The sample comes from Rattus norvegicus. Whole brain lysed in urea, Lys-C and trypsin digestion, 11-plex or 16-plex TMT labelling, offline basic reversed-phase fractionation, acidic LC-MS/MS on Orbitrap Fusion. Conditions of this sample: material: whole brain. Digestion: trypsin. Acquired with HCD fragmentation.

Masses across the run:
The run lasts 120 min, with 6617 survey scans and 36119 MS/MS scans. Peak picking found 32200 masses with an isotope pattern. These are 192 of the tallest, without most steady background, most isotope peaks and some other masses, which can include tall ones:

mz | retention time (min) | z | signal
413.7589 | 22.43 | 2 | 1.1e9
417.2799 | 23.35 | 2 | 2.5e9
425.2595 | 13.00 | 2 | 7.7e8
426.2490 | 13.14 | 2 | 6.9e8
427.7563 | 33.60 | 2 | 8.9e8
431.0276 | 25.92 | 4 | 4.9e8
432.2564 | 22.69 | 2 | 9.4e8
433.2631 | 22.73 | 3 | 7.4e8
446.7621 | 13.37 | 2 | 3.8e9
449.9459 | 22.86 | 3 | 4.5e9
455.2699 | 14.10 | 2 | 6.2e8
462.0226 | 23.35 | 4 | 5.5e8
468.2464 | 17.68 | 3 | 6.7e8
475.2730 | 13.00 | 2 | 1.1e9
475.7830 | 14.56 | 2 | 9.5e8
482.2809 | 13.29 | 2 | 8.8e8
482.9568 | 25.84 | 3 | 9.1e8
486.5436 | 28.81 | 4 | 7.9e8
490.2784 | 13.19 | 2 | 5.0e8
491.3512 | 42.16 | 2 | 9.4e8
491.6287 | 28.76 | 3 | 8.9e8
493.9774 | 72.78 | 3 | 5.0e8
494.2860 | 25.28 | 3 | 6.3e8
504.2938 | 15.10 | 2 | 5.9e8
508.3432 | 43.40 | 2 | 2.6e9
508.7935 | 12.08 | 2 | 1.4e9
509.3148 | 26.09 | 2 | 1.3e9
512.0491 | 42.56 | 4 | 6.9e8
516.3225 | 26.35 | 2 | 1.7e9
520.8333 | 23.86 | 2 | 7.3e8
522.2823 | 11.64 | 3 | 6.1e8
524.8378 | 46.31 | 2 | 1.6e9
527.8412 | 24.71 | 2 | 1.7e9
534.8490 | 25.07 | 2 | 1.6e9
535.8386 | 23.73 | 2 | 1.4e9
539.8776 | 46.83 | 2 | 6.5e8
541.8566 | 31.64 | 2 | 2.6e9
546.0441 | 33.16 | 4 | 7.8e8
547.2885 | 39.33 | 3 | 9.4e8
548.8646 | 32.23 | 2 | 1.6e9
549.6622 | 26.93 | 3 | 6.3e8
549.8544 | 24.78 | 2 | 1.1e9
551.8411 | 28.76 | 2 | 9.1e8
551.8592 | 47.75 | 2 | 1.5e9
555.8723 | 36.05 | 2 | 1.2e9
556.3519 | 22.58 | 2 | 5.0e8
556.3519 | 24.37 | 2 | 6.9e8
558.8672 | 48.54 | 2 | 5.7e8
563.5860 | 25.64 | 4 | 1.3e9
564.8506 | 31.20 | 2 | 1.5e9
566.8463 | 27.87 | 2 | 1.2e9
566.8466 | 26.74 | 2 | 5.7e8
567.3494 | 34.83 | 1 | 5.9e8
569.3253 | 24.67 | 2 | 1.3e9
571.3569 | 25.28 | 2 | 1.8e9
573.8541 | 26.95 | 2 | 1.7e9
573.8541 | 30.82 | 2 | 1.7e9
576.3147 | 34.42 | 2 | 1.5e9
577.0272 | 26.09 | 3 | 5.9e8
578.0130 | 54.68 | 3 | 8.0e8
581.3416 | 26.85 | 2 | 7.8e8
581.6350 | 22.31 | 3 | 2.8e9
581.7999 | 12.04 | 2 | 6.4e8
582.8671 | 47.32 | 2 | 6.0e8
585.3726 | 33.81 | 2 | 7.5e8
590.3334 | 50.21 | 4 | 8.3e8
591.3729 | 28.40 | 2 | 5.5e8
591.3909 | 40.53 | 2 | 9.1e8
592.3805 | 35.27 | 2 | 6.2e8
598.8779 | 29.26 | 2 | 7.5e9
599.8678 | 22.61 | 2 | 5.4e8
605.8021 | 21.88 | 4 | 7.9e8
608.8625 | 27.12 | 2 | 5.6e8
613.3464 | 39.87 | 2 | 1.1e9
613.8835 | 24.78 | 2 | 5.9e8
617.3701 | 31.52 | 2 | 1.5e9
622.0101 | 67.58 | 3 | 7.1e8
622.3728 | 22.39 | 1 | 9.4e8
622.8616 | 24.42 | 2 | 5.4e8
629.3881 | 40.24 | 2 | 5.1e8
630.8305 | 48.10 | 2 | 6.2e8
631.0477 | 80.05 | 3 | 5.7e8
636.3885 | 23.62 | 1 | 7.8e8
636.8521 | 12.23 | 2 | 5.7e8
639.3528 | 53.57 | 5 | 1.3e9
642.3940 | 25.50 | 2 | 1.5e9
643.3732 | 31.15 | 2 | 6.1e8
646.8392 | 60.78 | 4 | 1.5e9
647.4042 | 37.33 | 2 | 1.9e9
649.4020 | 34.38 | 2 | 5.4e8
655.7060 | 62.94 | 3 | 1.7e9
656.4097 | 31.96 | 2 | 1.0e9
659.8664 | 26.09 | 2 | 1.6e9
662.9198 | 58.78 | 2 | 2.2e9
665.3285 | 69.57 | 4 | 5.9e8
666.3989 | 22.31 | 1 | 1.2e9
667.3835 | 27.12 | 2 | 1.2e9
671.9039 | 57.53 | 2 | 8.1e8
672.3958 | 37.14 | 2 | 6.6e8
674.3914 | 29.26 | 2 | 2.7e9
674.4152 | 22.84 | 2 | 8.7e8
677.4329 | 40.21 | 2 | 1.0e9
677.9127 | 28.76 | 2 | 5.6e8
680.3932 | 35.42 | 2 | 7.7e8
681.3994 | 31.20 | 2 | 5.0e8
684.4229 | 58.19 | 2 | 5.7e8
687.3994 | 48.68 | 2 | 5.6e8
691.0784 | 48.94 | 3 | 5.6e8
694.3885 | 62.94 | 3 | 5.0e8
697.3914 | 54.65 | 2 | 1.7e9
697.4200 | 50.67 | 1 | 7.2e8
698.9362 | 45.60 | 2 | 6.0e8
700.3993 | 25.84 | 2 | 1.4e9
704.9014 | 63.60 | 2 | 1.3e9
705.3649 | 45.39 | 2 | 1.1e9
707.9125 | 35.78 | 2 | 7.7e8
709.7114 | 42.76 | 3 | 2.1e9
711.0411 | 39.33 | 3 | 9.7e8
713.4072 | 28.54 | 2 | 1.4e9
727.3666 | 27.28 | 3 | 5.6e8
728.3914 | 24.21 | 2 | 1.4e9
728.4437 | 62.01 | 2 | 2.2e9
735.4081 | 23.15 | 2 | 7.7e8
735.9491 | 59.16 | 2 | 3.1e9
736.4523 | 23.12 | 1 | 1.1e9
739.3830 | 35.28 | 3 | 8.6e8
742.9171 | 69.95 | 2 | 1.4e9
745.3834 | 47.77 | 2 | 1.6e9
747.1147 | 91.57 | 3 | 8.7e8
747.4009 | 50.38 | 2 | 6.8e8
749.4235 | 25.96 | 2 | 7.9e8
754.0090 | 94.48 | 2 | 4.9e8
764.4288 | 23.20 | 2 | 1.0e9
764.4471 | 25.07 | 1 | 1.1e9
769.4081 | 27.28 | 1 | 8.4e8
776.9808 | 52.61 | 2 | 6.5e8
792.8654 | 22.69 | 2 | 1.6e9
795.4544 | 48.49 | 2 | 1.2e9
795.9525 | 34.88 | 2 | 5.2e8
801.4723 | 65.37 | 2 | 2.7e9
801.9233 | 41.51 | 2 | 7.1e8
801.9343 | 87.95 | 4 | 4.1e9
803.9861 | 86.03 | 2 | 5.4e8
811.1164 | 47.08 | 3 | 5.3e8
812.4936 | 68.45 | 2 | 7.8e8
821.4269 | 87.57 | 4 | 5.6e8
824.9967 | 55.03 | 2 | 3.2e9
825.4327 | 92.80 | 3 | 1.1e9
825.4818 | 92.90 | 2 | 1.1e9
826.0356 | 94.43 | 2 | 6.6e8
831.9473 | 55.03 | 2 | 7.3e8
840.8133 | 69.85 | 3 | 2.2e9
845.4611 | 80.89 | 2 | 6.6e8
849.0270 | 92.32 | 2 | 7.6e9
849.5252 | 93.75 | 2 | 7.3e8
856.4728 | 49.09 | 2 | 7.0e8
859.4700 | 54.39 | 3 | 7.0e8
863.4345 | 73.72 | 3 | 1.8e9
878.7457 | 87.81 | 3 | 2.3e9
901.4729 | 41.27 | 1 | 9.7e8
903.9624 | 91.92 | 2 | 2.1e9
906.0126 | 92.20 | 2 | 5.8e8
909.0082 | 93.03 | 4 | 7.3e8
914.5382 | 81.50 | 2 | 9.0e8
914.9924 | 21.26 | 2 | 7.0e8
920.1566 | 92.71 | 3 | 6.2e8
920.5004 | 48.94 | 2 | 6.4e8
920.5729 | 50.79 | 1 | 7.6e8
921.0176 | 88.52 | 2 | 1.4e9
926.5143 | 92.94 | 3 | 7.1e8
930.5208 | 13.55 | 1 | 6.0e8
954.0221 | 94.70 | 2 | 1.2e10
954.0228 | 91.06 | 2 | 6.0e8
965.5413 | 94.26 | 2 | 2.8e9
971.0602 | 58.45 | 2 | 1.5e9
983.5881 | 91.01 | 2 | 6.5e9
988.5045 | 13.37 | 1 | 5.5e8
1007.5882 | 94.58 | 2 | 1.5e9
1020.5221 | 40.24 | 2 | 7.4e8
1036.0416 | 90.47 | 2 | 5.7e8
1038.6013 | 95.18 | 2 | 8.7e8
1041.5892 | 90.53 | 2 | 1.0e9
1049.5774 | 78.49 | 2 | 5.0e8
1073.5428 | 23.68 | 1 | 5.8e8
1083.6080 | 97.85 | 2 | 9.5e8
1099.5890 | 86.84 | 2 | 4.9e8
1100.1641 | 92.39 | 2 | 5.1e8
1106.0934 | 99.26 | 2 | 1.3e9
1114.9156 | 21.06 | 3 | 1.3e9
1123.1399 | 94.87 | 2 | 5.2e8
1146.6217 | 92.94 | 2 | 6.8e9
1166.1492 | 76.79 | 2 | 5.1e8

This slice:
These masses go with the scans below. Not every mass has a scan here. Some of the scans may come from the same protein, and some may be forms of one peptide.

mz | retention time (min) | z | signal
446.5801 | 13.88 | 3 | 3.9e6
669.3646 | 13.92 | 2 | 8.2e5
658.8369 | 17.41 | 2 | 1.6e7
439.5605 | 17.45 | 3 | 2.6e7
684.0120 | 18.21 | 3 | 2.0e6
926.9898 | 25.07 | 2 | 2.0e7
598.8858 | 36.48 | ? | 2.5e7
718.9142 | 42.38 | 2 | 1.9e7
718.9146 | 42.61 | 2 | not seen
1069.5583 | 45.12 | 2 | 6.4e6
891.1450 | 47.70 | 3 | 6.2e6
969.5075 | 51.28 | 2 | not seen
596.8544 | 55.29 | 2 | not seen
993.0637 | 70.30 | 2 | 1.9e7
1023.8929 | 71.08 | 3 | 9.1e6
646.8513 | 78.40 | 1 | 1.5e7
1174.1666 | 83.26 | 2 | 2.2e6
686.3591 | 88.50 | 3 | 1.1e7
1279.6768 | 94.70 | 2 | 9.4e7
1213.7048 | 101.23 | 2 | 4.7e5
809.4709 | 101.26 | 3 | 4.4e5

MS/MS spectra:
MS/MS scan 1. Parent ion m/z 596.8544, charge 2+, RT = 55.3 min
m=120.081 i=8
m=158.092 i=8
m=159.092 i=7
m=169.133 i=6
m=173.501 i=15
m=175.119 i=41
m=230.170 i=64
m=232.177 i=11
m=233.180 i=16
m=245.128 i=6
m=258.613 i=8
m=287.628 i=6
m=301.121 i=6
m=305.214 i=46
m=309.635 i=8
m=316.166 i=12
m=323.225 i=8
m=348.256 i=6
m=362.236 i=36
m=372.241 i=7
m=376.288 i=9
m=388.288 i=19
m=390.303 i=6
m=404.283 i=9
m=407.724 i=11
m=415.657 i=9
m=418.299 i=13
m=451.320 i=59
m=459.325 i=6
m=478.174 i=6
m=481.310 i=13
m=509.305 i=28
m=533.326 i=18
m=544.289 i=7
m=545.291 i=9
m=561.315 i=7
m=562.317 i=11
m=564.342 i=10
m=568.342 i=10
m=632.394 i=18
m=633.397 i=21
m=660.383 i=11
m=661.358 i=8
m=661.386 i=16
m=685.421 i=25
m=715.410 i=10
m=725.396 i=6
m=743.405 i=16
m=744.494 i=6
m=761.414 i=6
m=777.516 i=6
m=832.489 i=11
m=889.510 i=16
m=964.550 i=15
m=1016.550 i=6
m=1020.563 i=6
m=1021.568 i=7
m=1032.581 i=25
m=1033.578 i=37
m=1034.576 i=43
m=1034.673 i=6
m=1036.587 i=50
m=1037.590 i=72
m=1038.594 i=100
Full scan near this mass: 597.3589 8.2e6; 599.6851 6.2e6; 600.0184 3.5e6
Interpreted peaks: [(305.214, "intact tag"), (175.119, "y1"), (632.394, "b3"), (533.326, "b2"), (660.383, "y6"), (404.283, "b1"), (376.288, "a1"), (158.092, "y1-NH3"), (120.081, "imm(F)"), (561.315, "y5"), (544.289, "y5-NH3")]
Possible peptides:
1. [TMTpro]-VEVPFAAR (0.90)
Protein: Glia-derived nexin (Serpine2, P07092)

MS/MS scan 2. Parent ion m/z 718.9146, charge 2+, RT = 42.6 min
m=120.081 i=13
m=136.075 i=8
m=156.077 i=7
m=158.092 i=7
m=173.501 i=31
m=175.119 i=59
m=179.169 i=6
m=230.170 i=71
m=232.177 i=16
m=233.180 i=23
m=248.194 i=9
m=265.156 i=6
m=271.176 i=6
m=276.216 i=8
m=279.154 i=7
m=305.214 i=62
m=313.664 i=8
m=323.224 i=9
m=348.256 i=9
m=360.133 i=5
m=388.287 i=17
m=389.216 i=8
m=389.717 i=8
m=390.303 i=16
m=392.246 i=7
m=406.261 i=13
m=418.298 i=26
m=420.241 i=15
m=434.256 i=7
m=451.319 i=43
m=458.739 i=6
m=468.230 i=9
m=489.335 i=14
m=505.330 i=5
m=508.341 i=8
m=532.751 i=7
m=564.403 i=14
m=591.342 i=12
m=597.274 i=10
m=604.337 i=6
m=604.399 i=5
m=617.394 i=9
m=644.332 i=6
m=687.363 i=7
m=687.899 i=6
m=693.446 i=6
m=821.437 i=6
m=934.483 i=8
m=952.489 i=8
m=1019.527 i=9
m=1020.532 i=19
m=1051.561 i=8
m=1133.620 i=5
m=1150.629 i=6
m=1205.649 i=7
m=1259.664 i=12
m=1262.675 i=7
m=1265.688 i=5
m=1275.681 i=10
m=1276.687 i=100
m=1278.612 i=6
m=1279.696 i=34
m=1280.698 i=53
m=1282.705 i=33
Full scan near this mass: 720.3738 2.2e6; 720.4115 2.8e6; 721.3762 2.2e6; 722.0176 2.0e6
Interpreted peaks: [(305.214, "intact tag"), (175.119, "y1"), (418.298, "b1"), (390.303, "a1"), (489.335, "b2"), (617.394, "b3"), (1019.527, "y9"), (158.092, "y1-NH3"), (271.176, "y2-NH3")]
Possible peptides:
1. [TMTpro]-LAQC[Carbamidomethyl]SSVVIR (0.90)
Protein: Diacylglycerol kinase beta (Dgkb, P49621)

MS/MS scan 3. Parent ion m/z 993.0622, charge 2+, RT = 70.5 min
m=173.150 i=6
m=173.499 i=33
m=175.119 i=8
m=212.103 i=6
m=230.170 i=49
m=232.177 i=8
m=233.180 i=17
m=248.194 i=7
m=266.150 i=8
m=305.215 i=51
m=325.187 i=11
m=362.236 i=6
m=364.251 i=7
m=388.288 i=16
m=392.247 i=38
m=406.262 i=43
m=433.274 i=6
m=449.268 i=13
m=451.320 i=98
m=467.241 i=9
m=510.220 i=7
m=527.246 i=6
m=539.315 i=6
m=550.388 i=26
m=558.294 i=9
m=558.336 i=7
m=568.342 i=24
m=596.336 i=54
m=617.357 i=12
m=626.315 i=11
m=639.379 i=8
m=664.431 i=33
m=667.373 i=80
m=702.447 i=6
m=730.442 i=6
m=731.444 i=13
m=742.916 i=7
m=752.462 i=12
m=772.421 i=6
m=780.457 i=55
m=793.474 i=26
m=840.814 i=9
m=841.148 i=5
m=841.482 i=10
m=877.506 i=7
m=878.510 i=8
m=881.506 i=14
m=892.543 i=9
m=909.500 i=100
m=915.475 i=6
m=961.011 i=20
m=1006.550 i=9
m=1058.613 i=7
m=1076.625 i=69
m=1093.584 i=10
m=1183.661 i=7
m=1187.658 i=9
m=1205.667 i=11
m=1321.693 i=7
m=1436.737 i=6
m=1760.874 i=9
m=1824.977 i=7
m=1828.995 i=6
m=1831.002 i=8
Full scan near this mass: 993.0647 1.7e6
Interpreted peaks: [(909.500, "b6"), (451.320, "y1"), (667.373, "b4"), (1076.625, "y7"), (780.457, "b5"), (596.336, "b3"), (305.215, "intact tag"), (392.247, "b1"), (664.431, "y3"), (793.474, "y4"), (550.388, "y2"), (568.342, "a3"), (881.506, "a6"), (449.268, "b2"), (752.462, "a5"), (626.315, "int PSVENV"), (1205.667, "y8"), (1093.584, "b8"), (1006.550, "b7"), (1187.658, "y8-H2O"), (892.543, "y5"), (639.379, "a4"), (1058.613, "y7-H2O"), (1321.693, "b10"), (364.251, "a1"), (527.246, "int PSVEN")]
Possible peptides:
1. [TMTpro]-SGFALEPSVENVK[TMTpro] (0.99)
Protein: Protein phosphatase 1B (Ppm1b, P35815)

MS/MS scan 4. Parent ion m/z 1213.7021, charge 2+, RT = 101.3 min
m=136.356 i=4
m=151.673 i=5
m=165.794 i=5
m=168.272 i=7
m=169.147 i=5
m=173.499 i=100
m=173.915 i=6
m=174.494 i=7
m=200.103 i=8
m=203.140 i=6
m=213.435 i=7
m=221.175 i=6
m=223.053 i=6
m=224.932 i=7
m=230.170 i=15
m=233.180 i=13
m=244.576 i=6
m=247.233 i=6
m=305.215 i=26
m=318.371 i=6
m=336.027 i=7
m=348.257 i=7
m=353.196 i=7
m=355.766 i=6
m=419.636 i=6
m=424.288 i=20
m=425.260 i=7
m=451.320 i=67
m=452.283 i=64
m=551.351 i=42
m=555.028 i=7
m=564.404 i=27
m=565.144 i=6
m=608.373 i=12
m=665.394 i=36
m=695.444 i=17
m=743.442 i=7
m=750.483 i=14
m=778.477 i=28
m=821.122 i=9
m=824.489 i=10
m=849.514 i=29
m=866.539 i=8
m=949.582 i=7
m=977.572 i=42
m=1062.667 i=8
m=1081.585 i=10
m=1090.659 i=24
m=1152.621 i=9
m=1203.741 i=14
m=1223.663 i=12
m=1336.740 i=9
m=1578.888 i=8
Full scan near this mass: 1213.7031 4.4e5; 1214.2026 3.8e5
Interpreted peaks: [(451.320, "y1"), (452.283, "b1"), (977.572, "b7"), (551.351, "b2"), (665.394, "b4"), (849.514, "b6"), (778.477, "b5"), (564.404, "y2"), (305.215, "intact tag"), (1090.659, "b8"), (424.288, "a1"), (695.444, "y3"), (1203.741, "b9"), (750.483, "a5"), (1223.663, "y8"), (608.373, "b3"), (1081.585, "y6"), (824.489, "y4"), (1152.621, "y7"), (1336.740, "y9"), (1062.667, "a8"), (200.103, "int AQ"), (949.582, "a7")]
Possible peptides:
1. [TMTpro]-FVGGIAQIIAAQEEMLK[TMTpro] (0.99)
Protein: Talin 2 (Tln2, D3ZA84)

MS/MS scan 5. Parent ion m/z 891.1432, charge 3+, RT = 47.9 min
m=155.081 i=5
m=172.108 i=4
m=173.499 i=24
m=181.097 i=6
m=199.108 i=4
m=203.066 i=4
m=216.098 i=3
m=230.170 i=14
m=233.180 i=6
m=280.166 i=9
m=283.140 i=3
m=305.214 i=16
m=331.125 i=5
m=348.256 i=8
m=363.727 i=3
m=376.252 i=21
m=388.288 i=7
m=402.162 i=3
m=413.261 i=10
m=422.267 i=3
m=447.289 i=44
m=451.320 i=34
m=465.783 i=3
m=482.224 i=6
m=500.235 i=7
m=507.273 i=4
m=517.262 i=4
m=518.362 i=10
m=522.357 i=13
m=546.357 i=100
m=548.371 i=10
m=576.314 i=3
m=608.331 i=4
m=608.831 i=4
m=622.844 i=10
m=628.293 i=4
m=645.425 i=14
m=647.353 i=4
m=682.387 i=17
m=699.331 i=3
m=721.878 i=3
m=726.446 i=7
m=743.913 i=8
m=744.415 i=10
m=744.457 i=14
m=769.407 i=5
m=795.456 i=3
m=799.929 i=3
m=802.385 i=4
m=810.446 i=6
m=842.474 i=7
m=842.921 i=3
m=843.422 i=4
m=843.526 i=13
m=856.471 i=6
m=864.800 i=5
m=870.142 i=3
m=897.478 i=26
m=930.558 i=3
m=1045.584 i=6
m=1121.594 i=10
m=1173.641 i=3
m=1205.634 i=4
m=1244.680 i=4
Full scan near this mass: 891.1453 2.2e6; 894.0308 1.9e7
Interpreted peaks: [(546.357, "b3"), (447.289, "b2"), (451.320, "y1"), (897.478, "y5"), (376.252, "b1"), (682.387, "y3"), (305.214, "intact tag"), (744.457, "b5"), (522.357, "y2"), (843.526, "b6"), (518.362, "a3"), (1121.594, "y7-NH3"), (348.256, "a1"), (726.446, "b5-H2O"), (500.235, "int PTVSD"), (1045.584, "b8"), (810.446, "y4"), (181.097, "int PT-H2O"), (331.125, "int SDQ"), (199.108, "int PT"), (1244.680, "b10"), (203.066, "int SD"), (628.293, "int PTVSDQ"), (402.162, "int SDQA"), (216.098, "int SQ"), (1173.641, "b9"), (930.558, "b7")]
Possible peptides:
1. [TMTpro]-AAVPTVSDQAAAM[Oxidation]QLSQC[Carbamidomethyl]AK[TMTpro] (0.99)
Protein: Talin 2 (Tln2, D3ZA84)

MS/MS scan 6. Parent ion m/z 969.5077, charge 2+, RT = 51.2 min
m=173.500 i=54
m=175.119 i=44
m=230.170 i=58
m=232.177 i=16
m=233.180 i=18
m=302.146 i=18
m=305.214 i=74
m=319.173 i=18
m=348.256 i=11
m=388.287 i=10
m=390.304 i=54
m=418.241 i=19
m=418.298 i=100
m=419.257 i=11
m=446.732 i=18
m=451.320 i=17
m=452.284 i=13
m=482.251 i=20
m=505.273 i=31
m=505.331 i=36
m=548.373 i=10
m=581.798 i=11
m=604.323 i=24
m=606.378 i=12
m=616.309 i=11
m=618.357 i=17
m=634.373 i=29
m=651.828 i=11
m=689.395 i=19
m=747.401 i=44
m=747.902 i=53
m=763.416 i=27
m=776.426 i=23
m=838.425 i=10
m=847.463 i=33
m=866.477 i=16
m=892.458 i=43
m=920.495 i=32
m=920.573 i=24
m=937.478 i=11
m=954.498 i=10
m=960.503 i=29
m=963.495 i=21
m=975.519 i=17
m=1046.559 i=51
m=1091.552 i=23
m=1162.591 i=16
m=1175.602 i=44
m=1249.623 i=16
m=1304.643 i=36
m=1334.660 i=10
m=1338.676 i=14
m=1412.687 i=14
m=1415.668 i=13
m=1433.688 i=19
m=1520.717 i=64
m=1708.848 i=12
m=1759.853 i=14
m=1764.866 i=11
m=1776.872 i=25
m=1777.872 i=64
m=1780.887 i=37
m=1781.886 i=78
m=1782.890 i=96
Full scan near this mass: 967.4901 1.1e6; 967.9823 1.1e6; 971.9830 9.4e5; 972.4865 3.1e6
Interpreted peaks: [(418.298, "b1"), (305.214, "intact tag"), (1520.717, "y15"), (390.304, "a1"), (1046.559, "y11"), (175.119, "y1"), (1175.602, "y12"), (892.458, "b5"), (505.331, "b2"), (1304.643, "y13"), (847.463, "y9"), (505.273, "y5"), (634.373, "b3"), (960.503, "parent-H2O 2+"), (763.416, "b4"), (776.426, "y8"), (1091.552, "b7"), (963.495, "b6"), (418.241, "y4"), (1433.688, "y14"), (689.395, "y7"), (319.173, "y3"), (302.146, "y3-NH3"), (975.519, "y10"), (618.357, "y6"), (1162.591, "b8"), (1249.623, "b9"), (1415.668, "y14-H2O"), (606.378, "a3")]
Possible peptides:
1. [TMTpro]-LSEEEAQASAISVGSR (0.99)
Protein: Tubulin-folding cofactor B (Tbcb, Q1RP74)

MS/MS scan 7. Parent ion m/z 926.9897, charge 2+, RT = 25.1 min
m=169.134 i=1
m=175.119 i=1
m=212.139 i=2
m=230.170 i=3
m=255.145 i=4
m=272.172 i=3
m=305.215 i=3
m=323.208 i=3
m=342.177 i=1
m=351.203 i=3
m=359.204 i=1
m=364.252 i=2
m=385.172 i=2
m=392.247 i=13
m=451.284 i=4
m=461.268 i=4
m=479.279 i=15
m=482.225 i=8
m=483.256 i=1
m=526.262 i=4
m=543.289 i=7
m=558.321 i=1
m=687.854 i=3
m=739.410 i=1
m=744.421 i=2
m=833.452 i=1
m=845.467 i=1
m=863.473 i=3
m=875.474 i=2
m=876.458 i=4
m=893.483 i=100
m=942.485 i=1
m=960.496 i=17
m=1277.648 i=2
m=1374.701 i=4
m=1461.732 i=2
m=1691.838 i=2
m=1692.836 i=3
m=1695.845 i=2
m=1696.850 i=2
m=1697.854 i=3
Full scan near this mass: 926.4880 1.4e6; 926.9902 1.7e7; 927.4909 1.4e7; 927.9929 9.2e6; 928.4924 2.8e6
Interpreted peaks: [(893.483, "y9"), (960.496, "b7"), (479.279, "b2"), (392.247, "b1"), (482.225, "int PPATD"), (543.289, "y5"), (526.262, "y5-NH3"), (461.268, "b2-H2O"), (1374.701, "y14"), (451.284, "a2"), (876.458, "y9-NH3"), (255.145, "y2-NH3"), (272.172, "y2"), (687.854, "y14 2+"), (305.215, "intact tag"), (351.203, "int PGPV"), (364.252, "a1"), (1277.648, "y13"), (875.474, "y9-H2O"), (744.421, "b5"), (385.172, "int PATD"), (1461.732, "y15"), (739.410, "y7"), (845.467, "b6"), (342.177, "y3-NH3"), (359.204, "y3"), (942.485, "b7-H2O"), (175.119, "y1"), (558.321, "b3-H2O")]
Possible peptides:
1. [TMTpro]-SSPPATDPGPVPSSPR (0.99)
Protein: UBX domain-containing protein 1 (Ubxn1, Q499N6)

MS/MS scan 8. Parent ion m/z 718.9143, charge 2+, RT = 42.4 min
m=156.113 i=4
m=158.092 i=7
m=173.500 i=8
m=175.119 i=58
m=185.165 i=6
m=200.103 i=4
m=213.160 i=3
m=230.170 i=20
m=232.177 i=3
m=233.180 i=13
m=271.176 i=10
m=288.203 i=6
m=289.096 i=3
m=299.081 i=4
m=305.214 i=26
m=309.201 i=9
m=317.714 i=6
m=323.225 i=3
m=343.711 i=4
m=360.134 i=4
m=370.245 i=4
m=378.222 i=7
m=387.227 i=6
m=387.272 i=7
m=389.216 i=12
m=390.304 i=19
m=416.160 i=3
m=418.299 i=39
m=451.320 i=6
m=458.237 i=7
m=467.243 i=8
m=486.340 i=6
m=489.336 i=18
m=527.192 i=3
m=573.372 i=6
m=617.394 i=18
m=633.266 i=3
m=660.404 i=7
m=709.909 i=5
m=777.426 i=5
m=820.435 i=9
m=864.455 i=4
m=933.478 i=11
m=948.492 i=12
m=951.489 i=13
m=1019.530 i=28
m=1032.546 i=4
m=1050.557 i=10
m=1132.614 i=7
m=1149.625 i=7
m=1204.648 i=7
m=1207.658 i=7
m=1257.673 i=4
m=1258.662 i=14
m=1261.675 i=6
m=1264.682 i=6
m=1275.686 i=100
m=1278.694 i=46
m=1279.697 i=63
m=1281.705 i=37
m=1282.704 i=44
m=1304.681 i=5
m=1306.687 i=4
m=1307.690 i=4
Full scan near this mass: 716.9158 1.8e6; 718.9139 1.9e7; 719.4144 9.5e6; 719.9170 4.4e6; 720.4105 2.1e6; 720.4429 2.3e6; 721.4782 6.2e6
The same precursor as scan 2 and at about the same time. The peaks in common include that scan's b1, b2, b3, y1 and y9.
Interpreted peaks: [(175.119, "y1"), (418.299, "b1"), (1019.530, "y9"), (305.214, "intact tag"), (390.304, "a1"), (489.336, "b2"), (617.394, "b3"), (951.489, "b6"), (948.492, "y8"), (933.478, "b6-H2O"), (1050.557, "b7"), (271.176, "y2-NH3"), (820.435, "y7"), (1149.625, "b8"), (387.272, "y3"), (660.404, "y6"), (158.092, "y1-NH3"), (486.340, "y4"), (288.203, "y2"), (573.372, "y5"), (709.909, "parent-H2O 2+"), (777.426, "b4"), (1032.546, "b7-H2O"), (864.455, "b5"), (370.245, "y3-NH3"), (360.134, "int AQC[Carbamidomethyl]")]
Possible peptides:
1. [TMTpro]-LAQC[Carbamidomethyl]SSVVIR (0.99)
Protein: Diacylglycerol kinase beta (Dgkb, P49621)

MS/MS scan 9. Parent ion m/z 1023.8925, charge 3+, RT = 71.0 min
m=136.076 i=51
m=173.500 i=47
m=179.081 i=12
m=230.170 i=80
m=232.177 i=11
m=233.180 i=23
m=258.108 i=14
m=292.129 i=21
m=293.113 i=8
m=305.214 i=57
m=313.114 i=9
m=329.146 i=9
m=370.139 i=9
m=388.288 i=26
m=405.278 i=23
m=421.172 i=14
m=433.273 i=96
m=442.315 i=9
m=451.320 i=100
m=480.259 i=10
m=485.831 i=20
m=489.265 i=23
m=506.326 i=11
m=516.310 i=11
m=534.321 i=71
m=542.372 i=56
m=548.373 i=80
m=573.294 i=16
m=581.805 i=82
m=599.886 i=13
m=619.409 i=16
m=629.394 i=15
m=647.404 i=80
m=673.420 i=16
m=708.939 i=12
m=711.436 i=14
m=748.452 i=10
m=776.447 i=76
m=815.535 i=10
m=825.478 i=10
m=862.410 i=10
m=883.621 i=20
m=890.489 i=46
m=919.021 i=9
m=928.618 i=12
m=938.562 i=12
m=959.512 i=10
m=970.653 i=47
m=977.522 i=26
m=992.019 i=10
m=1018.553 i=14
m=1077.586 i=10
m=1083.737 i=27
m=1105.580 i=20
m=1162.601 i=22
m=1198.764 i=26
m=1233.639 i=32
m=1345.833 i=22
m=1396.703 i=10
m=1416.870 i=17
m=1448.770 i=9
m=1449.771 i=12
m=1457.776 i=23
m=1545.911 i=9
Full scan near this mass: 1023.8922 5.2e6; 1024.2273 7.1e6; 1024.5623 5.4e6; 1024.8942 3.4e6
Interpreted peaks: [(451.320, "y1"), (433.273, "b1"), (647.404, "b3"), (776.447, "b4"), (534.321, "b2"), (305.214, "intact tag"), (542.372, "y4 2+"), (136.076, "imm(Y)"), (970.653, "y3"), (890.489, "b5"), (1233.639, "b9"), (1083.737, "y4"), (977.522, "b6"), (1198.764, "y5"), (405.278, "a1"), (1162.601, "b8"), (1345.833, "y6"), (292.129, "int YQ"), (485.831, "y3 2+"), (1105.580, "b7"), (883.621, "y2"), (1416.870, "y7"), (619.409, "a3"), (673.420, "y6 2+"), (629.394, "b3-H2O"), (421.172, "int YQE"), (258.108, "int QE"), (599.886, "y5 2+"), (708.939, "y7 2+"), (516.310, "b2-H2O"), (506.326, "a2"), (959.512, "b6-H2O"), (748.452, "a4"), (1396.703, "b10"), (1077.586, "a7"), (1545.911, "y8"), (442.315, "y2 2+"), (329.146, "int QEA"), (919.021, "y10 2+")]
Possible peptides:
1. [TMTpro]-QTIENSQGAYQEAFDISK[TMTpro]K[TMTpro] (0.99)
Protein: 14-3-3 protein theta (Ywhaq, P68255)

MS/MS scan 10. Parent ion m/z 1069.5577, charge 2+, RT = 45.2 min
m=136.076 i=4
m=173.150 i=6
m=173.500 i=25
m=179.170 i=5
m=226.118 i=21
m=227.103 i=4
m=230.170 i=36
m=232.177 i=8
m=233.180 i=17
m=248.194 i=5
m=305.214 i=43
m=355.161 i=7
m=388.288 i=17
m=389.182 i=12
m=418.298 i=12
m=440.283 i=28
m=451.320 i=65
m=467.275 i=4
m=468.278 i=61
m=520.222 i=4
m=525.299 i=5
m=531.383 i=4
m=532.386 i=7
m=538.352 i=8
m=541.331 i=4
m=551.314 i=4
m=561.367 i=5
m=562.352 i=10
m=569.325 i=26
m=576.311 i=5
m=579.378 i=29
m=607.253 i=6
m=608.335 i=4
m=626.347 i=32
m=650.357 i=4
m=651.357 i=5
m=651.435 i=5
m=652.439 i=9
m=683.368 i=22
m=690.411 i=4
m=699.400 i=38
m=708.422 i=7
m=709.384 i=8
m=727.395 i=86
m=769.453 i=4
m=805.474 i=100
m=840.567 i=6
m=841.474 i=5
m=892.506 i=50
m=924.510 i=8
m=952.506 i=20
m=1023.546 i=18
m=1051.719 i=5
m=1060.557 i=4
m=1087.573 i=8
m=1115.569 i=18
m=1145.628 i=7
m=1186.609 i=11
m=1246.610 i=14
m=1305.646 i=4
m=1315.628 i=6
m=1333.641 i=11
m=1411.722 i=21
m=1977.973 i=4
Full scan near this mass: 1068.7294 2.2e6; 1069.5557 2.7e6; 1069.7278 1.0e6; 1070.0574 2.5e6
Interpreted peaks: [(805.474, "y4"), (727.395, "b4"), (451.320, "y1"), (468.278, "b1"), (892.506, "y5"), (305.214, "intact tag"), (699.400, "a4"), (626.347, "b3"), (579.378, "y2"), (440.283, "a1"), (569.325, "b2"), (1411.722, "y9"), (226.118, "int PQ"), (952.506, "b6"), (1023.546, "y6"), (1115.569, "b7"), (1246.610, "b8"), (389.182, "int PQY"), (1333.641, "b9"), (1186.609, "y7"), (562.352, "y2-NH3"), (709.384, "b4-H2O"), (924.510, "a6"), (1087.573, "a7"), (355.161, "int PEQ"), (708.422, "y3"), (607.253, "int PQYMS"), (1315.628, "b9-H2O"), (561.367, "y2-H2O"), (520.222, "int PQYM"), (541.331, "a2"), (551.314, "b2-H2O"), (136.076, "imm(Y)"), (690.411, "y3-H2O"), (1305.646, "a9"), (227.103, "int PE"), (1060.557, "parent-H2O 2+"), (608.335, "b3-H2O")]
Possible peptides:
1. [TMTpro]-YTGTPQYMSPEQK[TMTpro] (0.99)
Protein: Interferon-induced, double-stranded RNA-activated protein kinase (Eif2ak2, Q63184)

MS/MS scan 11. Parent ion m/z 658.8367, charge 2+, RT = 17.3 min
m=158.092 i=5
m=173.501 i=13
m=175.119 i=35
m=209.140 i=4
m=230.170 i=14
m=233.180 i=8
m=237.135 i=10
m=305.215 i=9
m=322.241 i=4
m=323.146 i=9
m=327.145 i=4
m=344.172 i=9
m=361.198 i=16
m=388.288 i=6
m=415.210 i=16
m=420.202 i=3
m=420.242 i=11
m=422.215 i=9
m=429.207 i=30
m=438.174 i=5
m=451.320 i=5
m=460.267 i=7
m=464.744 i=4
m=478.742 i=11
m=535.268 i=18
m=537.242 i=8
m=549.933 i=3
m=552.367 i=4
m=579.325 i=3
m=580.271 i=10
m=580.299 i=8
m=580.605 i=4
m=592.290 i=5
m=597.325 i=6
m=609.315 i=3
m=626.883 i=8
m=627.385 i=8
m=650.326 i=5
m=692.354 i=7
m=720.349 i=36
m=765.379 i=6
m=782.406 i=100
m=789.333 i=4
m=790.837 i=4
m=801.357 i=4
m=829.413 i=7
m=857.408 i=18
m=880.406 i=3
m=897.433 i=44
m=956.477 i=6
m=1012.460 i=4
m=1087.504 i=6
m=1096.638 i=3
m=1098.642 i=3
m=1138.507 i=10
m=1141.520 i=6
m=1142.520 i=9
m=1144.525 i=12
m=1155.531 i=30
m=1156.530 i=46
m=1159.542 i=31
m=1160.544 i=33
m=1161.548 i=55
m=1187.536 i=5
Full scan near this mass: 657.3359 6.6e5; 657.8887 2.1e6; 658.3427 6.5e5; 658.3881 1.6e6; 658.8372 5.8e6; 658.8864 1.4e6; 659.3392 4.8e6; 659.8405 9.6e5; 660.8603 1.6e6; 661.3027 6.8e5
Interpreted peaks: [(782.406, "y6"), (897.433, "y7"), (720.349, "b4"), (175.119, "y1"), (429.207, "b5 2+"), (857.408, "b5"), (535.268, "b2"), (361.198, "y2"), (478.742, "b6 2+"), (420.242, "b1"), (237.135, "int HV"), (344.172, "y2-NH3"), (422.215, "int GQHV"), (323.146, "int GQH"), (305.215, "intact tag"), (580.299, "y4-NH3"), (460.267, "y3"), (692.354, "a4"), (829.413, "a5"), (956.477, "b6"), (597.325, "y4"), (765.379, "y6-NH3"), (592.290, "b3"), (650.326, "parent-NH3 2+"), (438.174, "int DGQH"), (158.092, "y1-NH3"), (209.140, "int HV-CO"), (880.406, "y7-NH3"), (420.202, "b5-H2O 2+")]
Possible peptides:
1. [TMTpro]-DDGQHVWR (0.99)
Protein: Diacylglycerol kinase beta (Dgkb, P49621)

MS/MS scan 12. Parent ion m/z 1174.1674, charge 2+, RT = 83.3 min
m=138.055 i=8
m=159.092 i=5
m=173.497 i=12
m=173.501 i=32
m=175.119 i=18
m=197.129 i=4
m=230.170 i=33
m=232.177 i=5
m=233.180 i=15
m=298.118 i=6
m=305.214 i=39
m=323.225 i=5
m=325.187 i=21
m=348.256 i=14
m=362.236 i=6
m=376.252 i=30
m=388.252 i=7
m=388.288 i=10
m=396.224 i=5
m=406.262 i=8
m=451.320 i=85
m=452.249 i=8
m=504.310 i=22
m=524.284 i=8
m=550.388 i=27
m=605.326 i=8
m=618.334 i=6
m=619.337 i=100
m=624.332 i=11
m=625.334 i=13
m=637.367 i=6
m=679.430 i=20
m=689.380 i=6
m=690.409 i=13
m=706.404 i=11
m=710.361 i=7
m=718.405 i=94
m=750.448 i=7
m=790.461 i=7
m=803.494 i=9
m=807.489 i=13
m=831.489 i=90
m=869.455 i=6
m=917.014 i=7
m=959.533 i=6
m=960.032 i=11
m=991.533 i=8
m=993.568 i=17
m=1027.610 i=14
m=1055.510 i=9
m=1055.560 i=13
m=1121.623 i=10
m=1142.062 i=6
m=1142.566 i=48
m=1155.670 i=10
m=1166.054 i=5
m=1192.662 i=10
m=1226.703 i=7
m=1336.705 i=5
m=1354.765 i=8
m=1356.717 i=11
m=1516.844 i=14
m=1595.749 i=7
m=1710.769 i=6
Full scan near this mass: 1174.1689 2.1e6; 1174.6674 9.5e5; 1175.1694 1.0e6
Interpreted peaks: [(619.337, "b3"), (718.405, "b4"), (831.489, "b5"), (451.320, "y1"), (305.214, "intact tag"), (376.252, "b1"), (550.388, "y2"), (504.310, "b2"), (325.187, "int PVQ"), (679.430, "y3"), (993.568, "y5"), (1516.844, "y10"), (348.256, "a1"), (1027.610, "b7"), (807.489, "y4"), (690.409, "a4"), (1121.623, "y6"), (1192.662, "y7"), (1155.670, "b8"), (803.494, "a5"), (524.284, "int PVQAQ"), (1354.765, "b10"), (790.461, "y4-NH3"), (1226.703, "b9"), (710.361, "int PVQAQW"), (396.224, "int PVQA"), (159.092, "imm(W)"), (197.129, "int PV")]
Possible peptides:
1. [TMTpro]-AQDVLPVQAQWQEVK[TMTpro] (0.99)
Protein: Conserved oligomeric Golgi complex subunit 1 (Cog1, A0A8I6AFV4)

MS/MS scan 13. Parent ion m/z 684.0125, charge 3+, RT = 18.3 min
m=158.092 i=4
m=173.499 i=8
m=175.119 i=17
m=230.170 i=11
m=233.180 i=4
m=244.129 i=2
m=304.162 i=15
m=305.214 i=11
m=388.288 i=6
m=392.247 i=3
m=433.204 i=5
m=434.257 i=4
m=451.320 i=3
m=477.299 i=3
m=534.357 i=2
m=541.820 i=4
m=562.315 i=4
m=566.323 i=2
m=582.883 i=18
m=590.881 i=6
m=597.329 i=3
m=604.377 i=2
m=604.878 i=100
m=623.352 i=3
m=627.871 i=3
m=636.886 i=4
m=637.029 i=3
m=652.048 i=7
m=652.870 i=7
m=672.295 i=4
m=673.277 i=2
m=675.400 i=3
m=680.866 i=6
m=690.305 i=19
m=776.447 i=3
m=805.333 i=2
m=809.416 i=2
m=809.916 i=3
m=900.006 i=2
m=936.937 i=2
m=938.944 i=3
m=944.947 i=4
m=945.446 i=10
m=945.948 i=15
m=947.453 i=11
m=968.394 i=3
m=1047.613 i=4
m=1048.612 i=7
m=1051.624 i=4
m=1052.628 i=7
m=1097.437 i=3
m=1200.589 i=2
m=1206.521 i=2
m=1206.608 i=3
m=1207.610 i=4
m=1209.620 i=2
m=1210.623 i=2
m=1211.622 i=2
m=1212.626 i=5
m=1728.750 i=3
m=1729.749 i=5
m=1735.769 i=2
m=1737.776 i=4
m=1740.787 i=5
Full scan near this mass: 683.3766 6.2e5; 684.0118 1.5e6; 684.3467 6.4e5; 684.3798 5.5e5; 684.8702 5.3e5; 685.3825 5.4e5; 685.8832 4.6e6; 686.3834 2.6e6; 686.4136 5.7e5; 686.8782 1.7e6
Interpreted peaks: [(690.305, "y5"), (175.119, "y1"), (304.162, "y2"), (305.214, "intact tag"), (680.866, "b6 2+"), (433.204, "y3"), (541.820, "b4 2+"), (672.295, "y5-H2O"), (158.092, "y1-NH3"), (623.352, "b5 2+"), (968.394, "y7"), (1097.437, "y8"), (392.247, "b1"), (477.299, "b3 2+"), (809.916, "b8 2+ iso1"), (809.416, "b8 2+"), (805.333, "y6"), (673.277, "y5-NH3")]
Possible peptides:
1. [TMTpro]-SK[TMTpro]EEYDQEEER (0.99)
Protein: Cilia- and flagella-associated protein 36 (Cfap36, Q4V8E4)

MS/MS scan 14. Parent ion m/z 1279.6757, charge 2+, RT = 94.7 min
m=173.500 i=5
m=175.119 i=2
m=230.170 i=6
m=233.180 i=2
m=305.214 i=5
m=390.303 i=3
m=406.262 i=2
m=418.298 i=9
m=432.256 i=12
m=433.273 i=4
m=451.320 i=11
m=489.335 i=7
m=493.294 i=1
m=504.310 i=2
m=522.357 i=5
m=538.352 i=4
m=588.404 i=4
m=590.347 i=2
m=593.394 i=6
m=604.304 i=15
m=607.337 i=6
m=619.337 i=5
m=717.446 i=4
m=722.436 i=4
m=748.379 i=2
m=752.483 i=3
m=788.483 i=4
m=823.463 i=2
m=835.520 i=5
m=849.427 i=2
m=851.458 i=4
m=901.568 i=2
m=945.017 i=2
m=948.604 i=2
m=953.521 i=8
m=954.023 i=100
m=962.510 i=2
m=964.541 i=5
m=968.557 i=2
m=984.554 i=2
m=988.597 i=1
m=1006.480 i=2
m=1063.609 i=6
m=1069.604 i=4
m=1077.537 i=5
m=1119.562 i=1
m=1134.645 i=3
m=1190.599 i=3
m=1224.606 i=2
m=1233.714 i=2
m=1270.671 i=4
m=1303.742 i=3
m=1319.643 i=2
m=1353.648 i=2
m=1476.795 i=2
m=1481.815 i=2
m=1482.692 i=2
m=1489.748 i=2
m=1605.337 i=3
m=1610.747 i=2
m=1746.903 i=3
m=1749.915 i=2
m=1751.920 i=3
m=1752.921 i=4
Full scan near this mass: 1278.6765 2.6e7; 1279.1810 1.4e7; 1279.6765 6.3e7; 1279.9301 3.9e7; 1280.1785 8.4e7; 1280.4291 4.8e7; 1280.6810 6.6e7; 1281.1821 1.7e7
Interpreted peaks: [(451.320, "y1"), (593.394, "y3"), (619.337, "b3"), (305.214, "intact tag"), (522.357, "y2"), (1077.537, "b7"), (835.520, "y5"), (722.436, "y4"), (433.273, "b1"), (1270.671, "parent-H2O 2+"), (849.427, "b5"), (504.310, "b2"), (748.379, "b4"), (962.510, "b6"), (1481.815, "y10"), (948.604, "y6"), (1482.692, "b10"), (1610.747, "b11"), (1353.648, "b9"), (1224.606, "b8")]
Possible peptides:
1. [TMTpro]-QADETLDFEEQILEAAK[TMTpro] (0.99)
Protein: Talin 2 (Tln2, D3ZA84)

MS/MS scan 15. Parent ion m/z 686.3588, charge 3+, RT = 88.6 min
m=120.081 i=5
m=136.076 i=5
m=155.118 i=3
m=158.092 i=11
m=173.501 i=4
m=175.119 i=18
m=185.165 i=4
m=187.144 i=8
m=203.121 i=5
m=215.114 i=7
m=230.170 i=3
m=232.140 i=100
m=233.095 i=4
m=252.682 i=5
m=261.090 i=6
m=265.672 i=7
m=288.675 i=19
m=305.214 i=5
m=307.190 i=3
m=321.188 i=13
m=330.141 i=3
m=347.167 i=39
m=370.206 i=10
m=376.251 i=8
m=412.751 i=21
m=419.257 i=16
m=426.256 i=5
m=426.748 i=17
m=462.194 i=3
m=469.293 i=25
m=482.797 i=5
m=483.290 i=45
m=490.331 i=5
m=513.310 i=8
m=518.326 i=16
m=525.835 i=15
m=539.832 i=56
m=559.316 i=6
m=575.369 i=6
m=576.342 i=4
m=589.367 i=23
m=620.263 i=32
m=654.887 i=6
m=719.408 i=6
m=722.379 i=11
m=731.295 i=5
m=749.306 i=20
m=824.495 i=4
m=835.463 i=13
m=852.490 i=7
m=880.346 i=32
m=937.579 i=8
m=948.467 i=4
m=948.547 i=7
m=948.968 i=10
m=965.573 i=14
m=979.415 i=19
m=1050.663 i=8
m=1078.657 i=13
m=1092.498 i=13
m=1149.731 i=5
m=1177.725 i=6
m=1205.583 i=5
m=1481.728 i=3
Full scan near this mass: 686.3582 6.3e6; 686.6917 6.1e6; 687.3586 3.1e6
Interpreted peaks: [(232.140, "y2"), (539.832, "b6 2+"), (483.290, "b5 2+"), (347.167, "y3"), (880.346, "y8"), (620.263, "y6"), (589.367, "b7 2+"), (749.306, "y7"), (979.415, "y9"), (288.675, "b2 2+"), (175.119, "y1"), (426.748, "b4 2+"), (965.573, "b5"), (835.463, "b4-NH3"), (1092.498, "y10"), (1078.657, "b6"), (722.379, "b3-NH3"), (158.092, "y1-NH3"), (370.206, "b3 2+"), (937.579, "a5"), (1050.663, "a6"), (948.547, "b5-NH3"), (852.490, "b4"), (215.114, "y2-NH3"), (719.408, "b9 2+"), (559.316, "b2-NH3"), (654.887, "b8 2+"), (261.090, "int ME"), (1177.725, "b7"), (731.295, "y7-H2O"), (1205.583, "y11"), (305.214, "intact tag"), (136.076, "imm(Y)"), (1149.731, "a7"), (824.495, "a4"), (576.342, "b2"), (233.095, "int ME-CO"), (330.141, "y3-NH3"), (462.194, "y4"), (1481.728, "y13")]
Possible peptides:
1. [TMTpro]-RDYLLLVMEGTDDGR (0.99)
Protein: Adipocyte plasma membrane-associated protein (Apmap, Q7TP48)

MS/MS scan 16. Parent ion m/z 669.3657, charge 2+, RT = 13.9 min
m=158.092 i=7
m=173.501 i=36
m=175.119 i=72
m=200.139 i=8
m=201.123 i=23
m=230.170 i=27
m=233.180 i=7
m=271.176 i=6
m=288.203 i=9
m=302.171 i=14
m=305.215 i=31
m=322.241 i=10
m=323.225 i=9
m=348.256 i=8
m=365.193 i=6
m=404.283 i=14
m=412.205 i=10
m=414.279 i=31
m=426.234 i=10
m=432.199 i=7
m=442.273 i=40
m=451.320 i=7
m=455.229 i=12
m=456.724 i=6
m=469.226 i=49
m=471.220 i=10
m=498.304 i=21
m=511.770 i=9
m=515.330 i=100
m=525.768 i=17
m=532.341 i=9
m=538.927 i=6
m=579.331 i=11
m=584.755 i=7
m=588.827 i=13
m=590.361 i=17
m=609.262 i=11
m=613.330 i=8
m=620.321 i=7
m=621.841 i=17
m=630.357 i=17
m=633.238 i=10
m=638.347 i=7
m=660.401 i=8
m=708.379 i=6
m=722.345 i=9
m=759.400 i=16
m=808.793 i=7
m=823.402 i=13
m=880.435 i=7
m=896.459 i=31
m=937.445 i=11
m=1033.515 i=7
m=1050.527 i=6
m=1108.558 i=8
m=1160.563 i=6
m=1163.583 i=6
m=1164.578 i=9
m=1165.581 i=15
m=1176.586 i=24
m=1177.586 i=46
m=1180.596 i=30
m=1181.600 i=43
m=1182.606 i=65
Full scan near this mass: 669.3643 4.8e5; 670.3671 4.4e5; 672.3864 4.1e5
Interpreted peaks: [(515.330, "y4"), (175.119, "y1"), (469.226, "b5 2+"), (442.273, "b1"), (305.215, "intact tag"), (896.459, "y7"), (414.279, "a1"), (498.304, "y4-NH3"), (630.357, "y5"), (525.768, "b6 2+"), (759.400, "y6"), (823.402, "b4"), (579.331, "b2"), (937.445, "b5"), (412.205, "b4 2+"), (288.203, "y2"), (613.330, "y5-NH3"), (158.092, "y1-NH3"), (708.379, "b3"), (1050.527, "b6"), (271.176, "y2-NH3")]
Possible peptides:
1. [TMTpro]-HHEDNLLR (0.99)
Protein: U5 small nuclear ribonucleoprotein 200 kDa helicase (Snrnp200, F1LNJ2)

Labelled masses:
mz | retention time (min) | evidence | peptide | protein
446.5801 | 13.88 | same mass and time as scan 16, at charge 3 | [TMTpro]-HHEDNLLR | Snrnp200
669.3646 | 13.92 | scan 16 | [TMTpro]-HHEDNLLR | Snrnp200
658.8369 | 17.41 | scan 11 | [TMTpro]-DDGQHVWR | Dgkb
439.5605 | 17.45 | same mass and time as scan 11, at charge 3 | [TMTpro]-DDGQHVWR | Dgkb
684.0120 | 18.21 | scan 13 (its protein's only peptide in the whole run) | [TMTpro]-SK[TMTpro]EEYDQEEER | Cfap36 (rests on one peptide)
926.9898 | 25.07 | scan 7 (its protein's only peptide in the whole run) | [TMTpro]-SSPPATDPGPVPSSPR | Ubxn1 (rests on one peptide)
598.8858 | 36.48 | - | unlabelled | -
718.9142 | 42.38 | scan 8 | [TMTpro]-LAQC[Carbamidomethyl]SSVVIR | Dgkb
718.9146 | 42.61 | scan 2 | [TMTpro]-LAQC[Carbamidomethyl]SSVVIR | Dgkb
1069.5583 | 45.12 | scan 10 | [TMTpro]-YTGTPQYMSPEQK[TMTpro] | Eif2ak2
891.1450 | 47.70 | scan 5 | [TMTpro]-AAVPTVSDQAAAM[Oxidation]QLSQC[Carbamidomethyl]AK[TMTpro] | Tln2
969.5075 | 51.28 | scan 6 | [TMTpro]-LSEEEAQASAISVGSR | Tbcb
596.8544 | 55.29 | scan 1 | [TMTpro]-VEVPFAAR | Serpine2
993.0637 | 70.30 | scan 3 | [TMTpro]-SGFALEPSVENVK[TMTpro] | Ppm1b
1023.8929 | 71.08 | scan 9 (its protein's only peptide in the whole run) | [TMTpro]-QTIENSQGAYQEAFDISK[TMTpro]K[TMTpro] | Ywhaq (rests on one peptide)
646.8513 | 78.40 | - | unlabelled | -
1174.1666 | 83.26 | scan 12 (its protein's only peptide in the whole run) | [TMTpro]-AQDVLPVQAQWQEVK[TMTpro] | Cog1 (rests on one peptide)
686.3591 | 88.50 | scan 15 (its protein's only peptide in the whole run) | [TMTpro]-RDYLLLVMEGTDDGR | Apmap (rests on one peptide)
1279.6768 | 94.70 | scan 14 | [TMTpro]-QADETLDFEEQILEAAK[TMTpro] | Tln2
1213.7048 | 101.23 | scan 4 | [TMTpro]-FVGGIAQIIAAQEEMLK[TMTpro] | Tln2
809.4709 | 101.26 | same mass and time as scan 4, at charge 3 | [TMTpro]-FVGGIAQIIAAQEEMLK[TMTpro] | Tln2

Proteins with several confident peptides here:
- Scans 2, 8 and 11: 2 peptides of Diacylglycerol kinase beta (Dgkb, P49621). These scans cover residues 240-247 and 737-746 of its 801 residues.
- Scans 4, 5 and 14: 3 peptides of Talin 2 (Tln2, D3ZA84). These scans cover residues 1010-1029, 2337-2353 and 2511-2527 of its 2559 residues.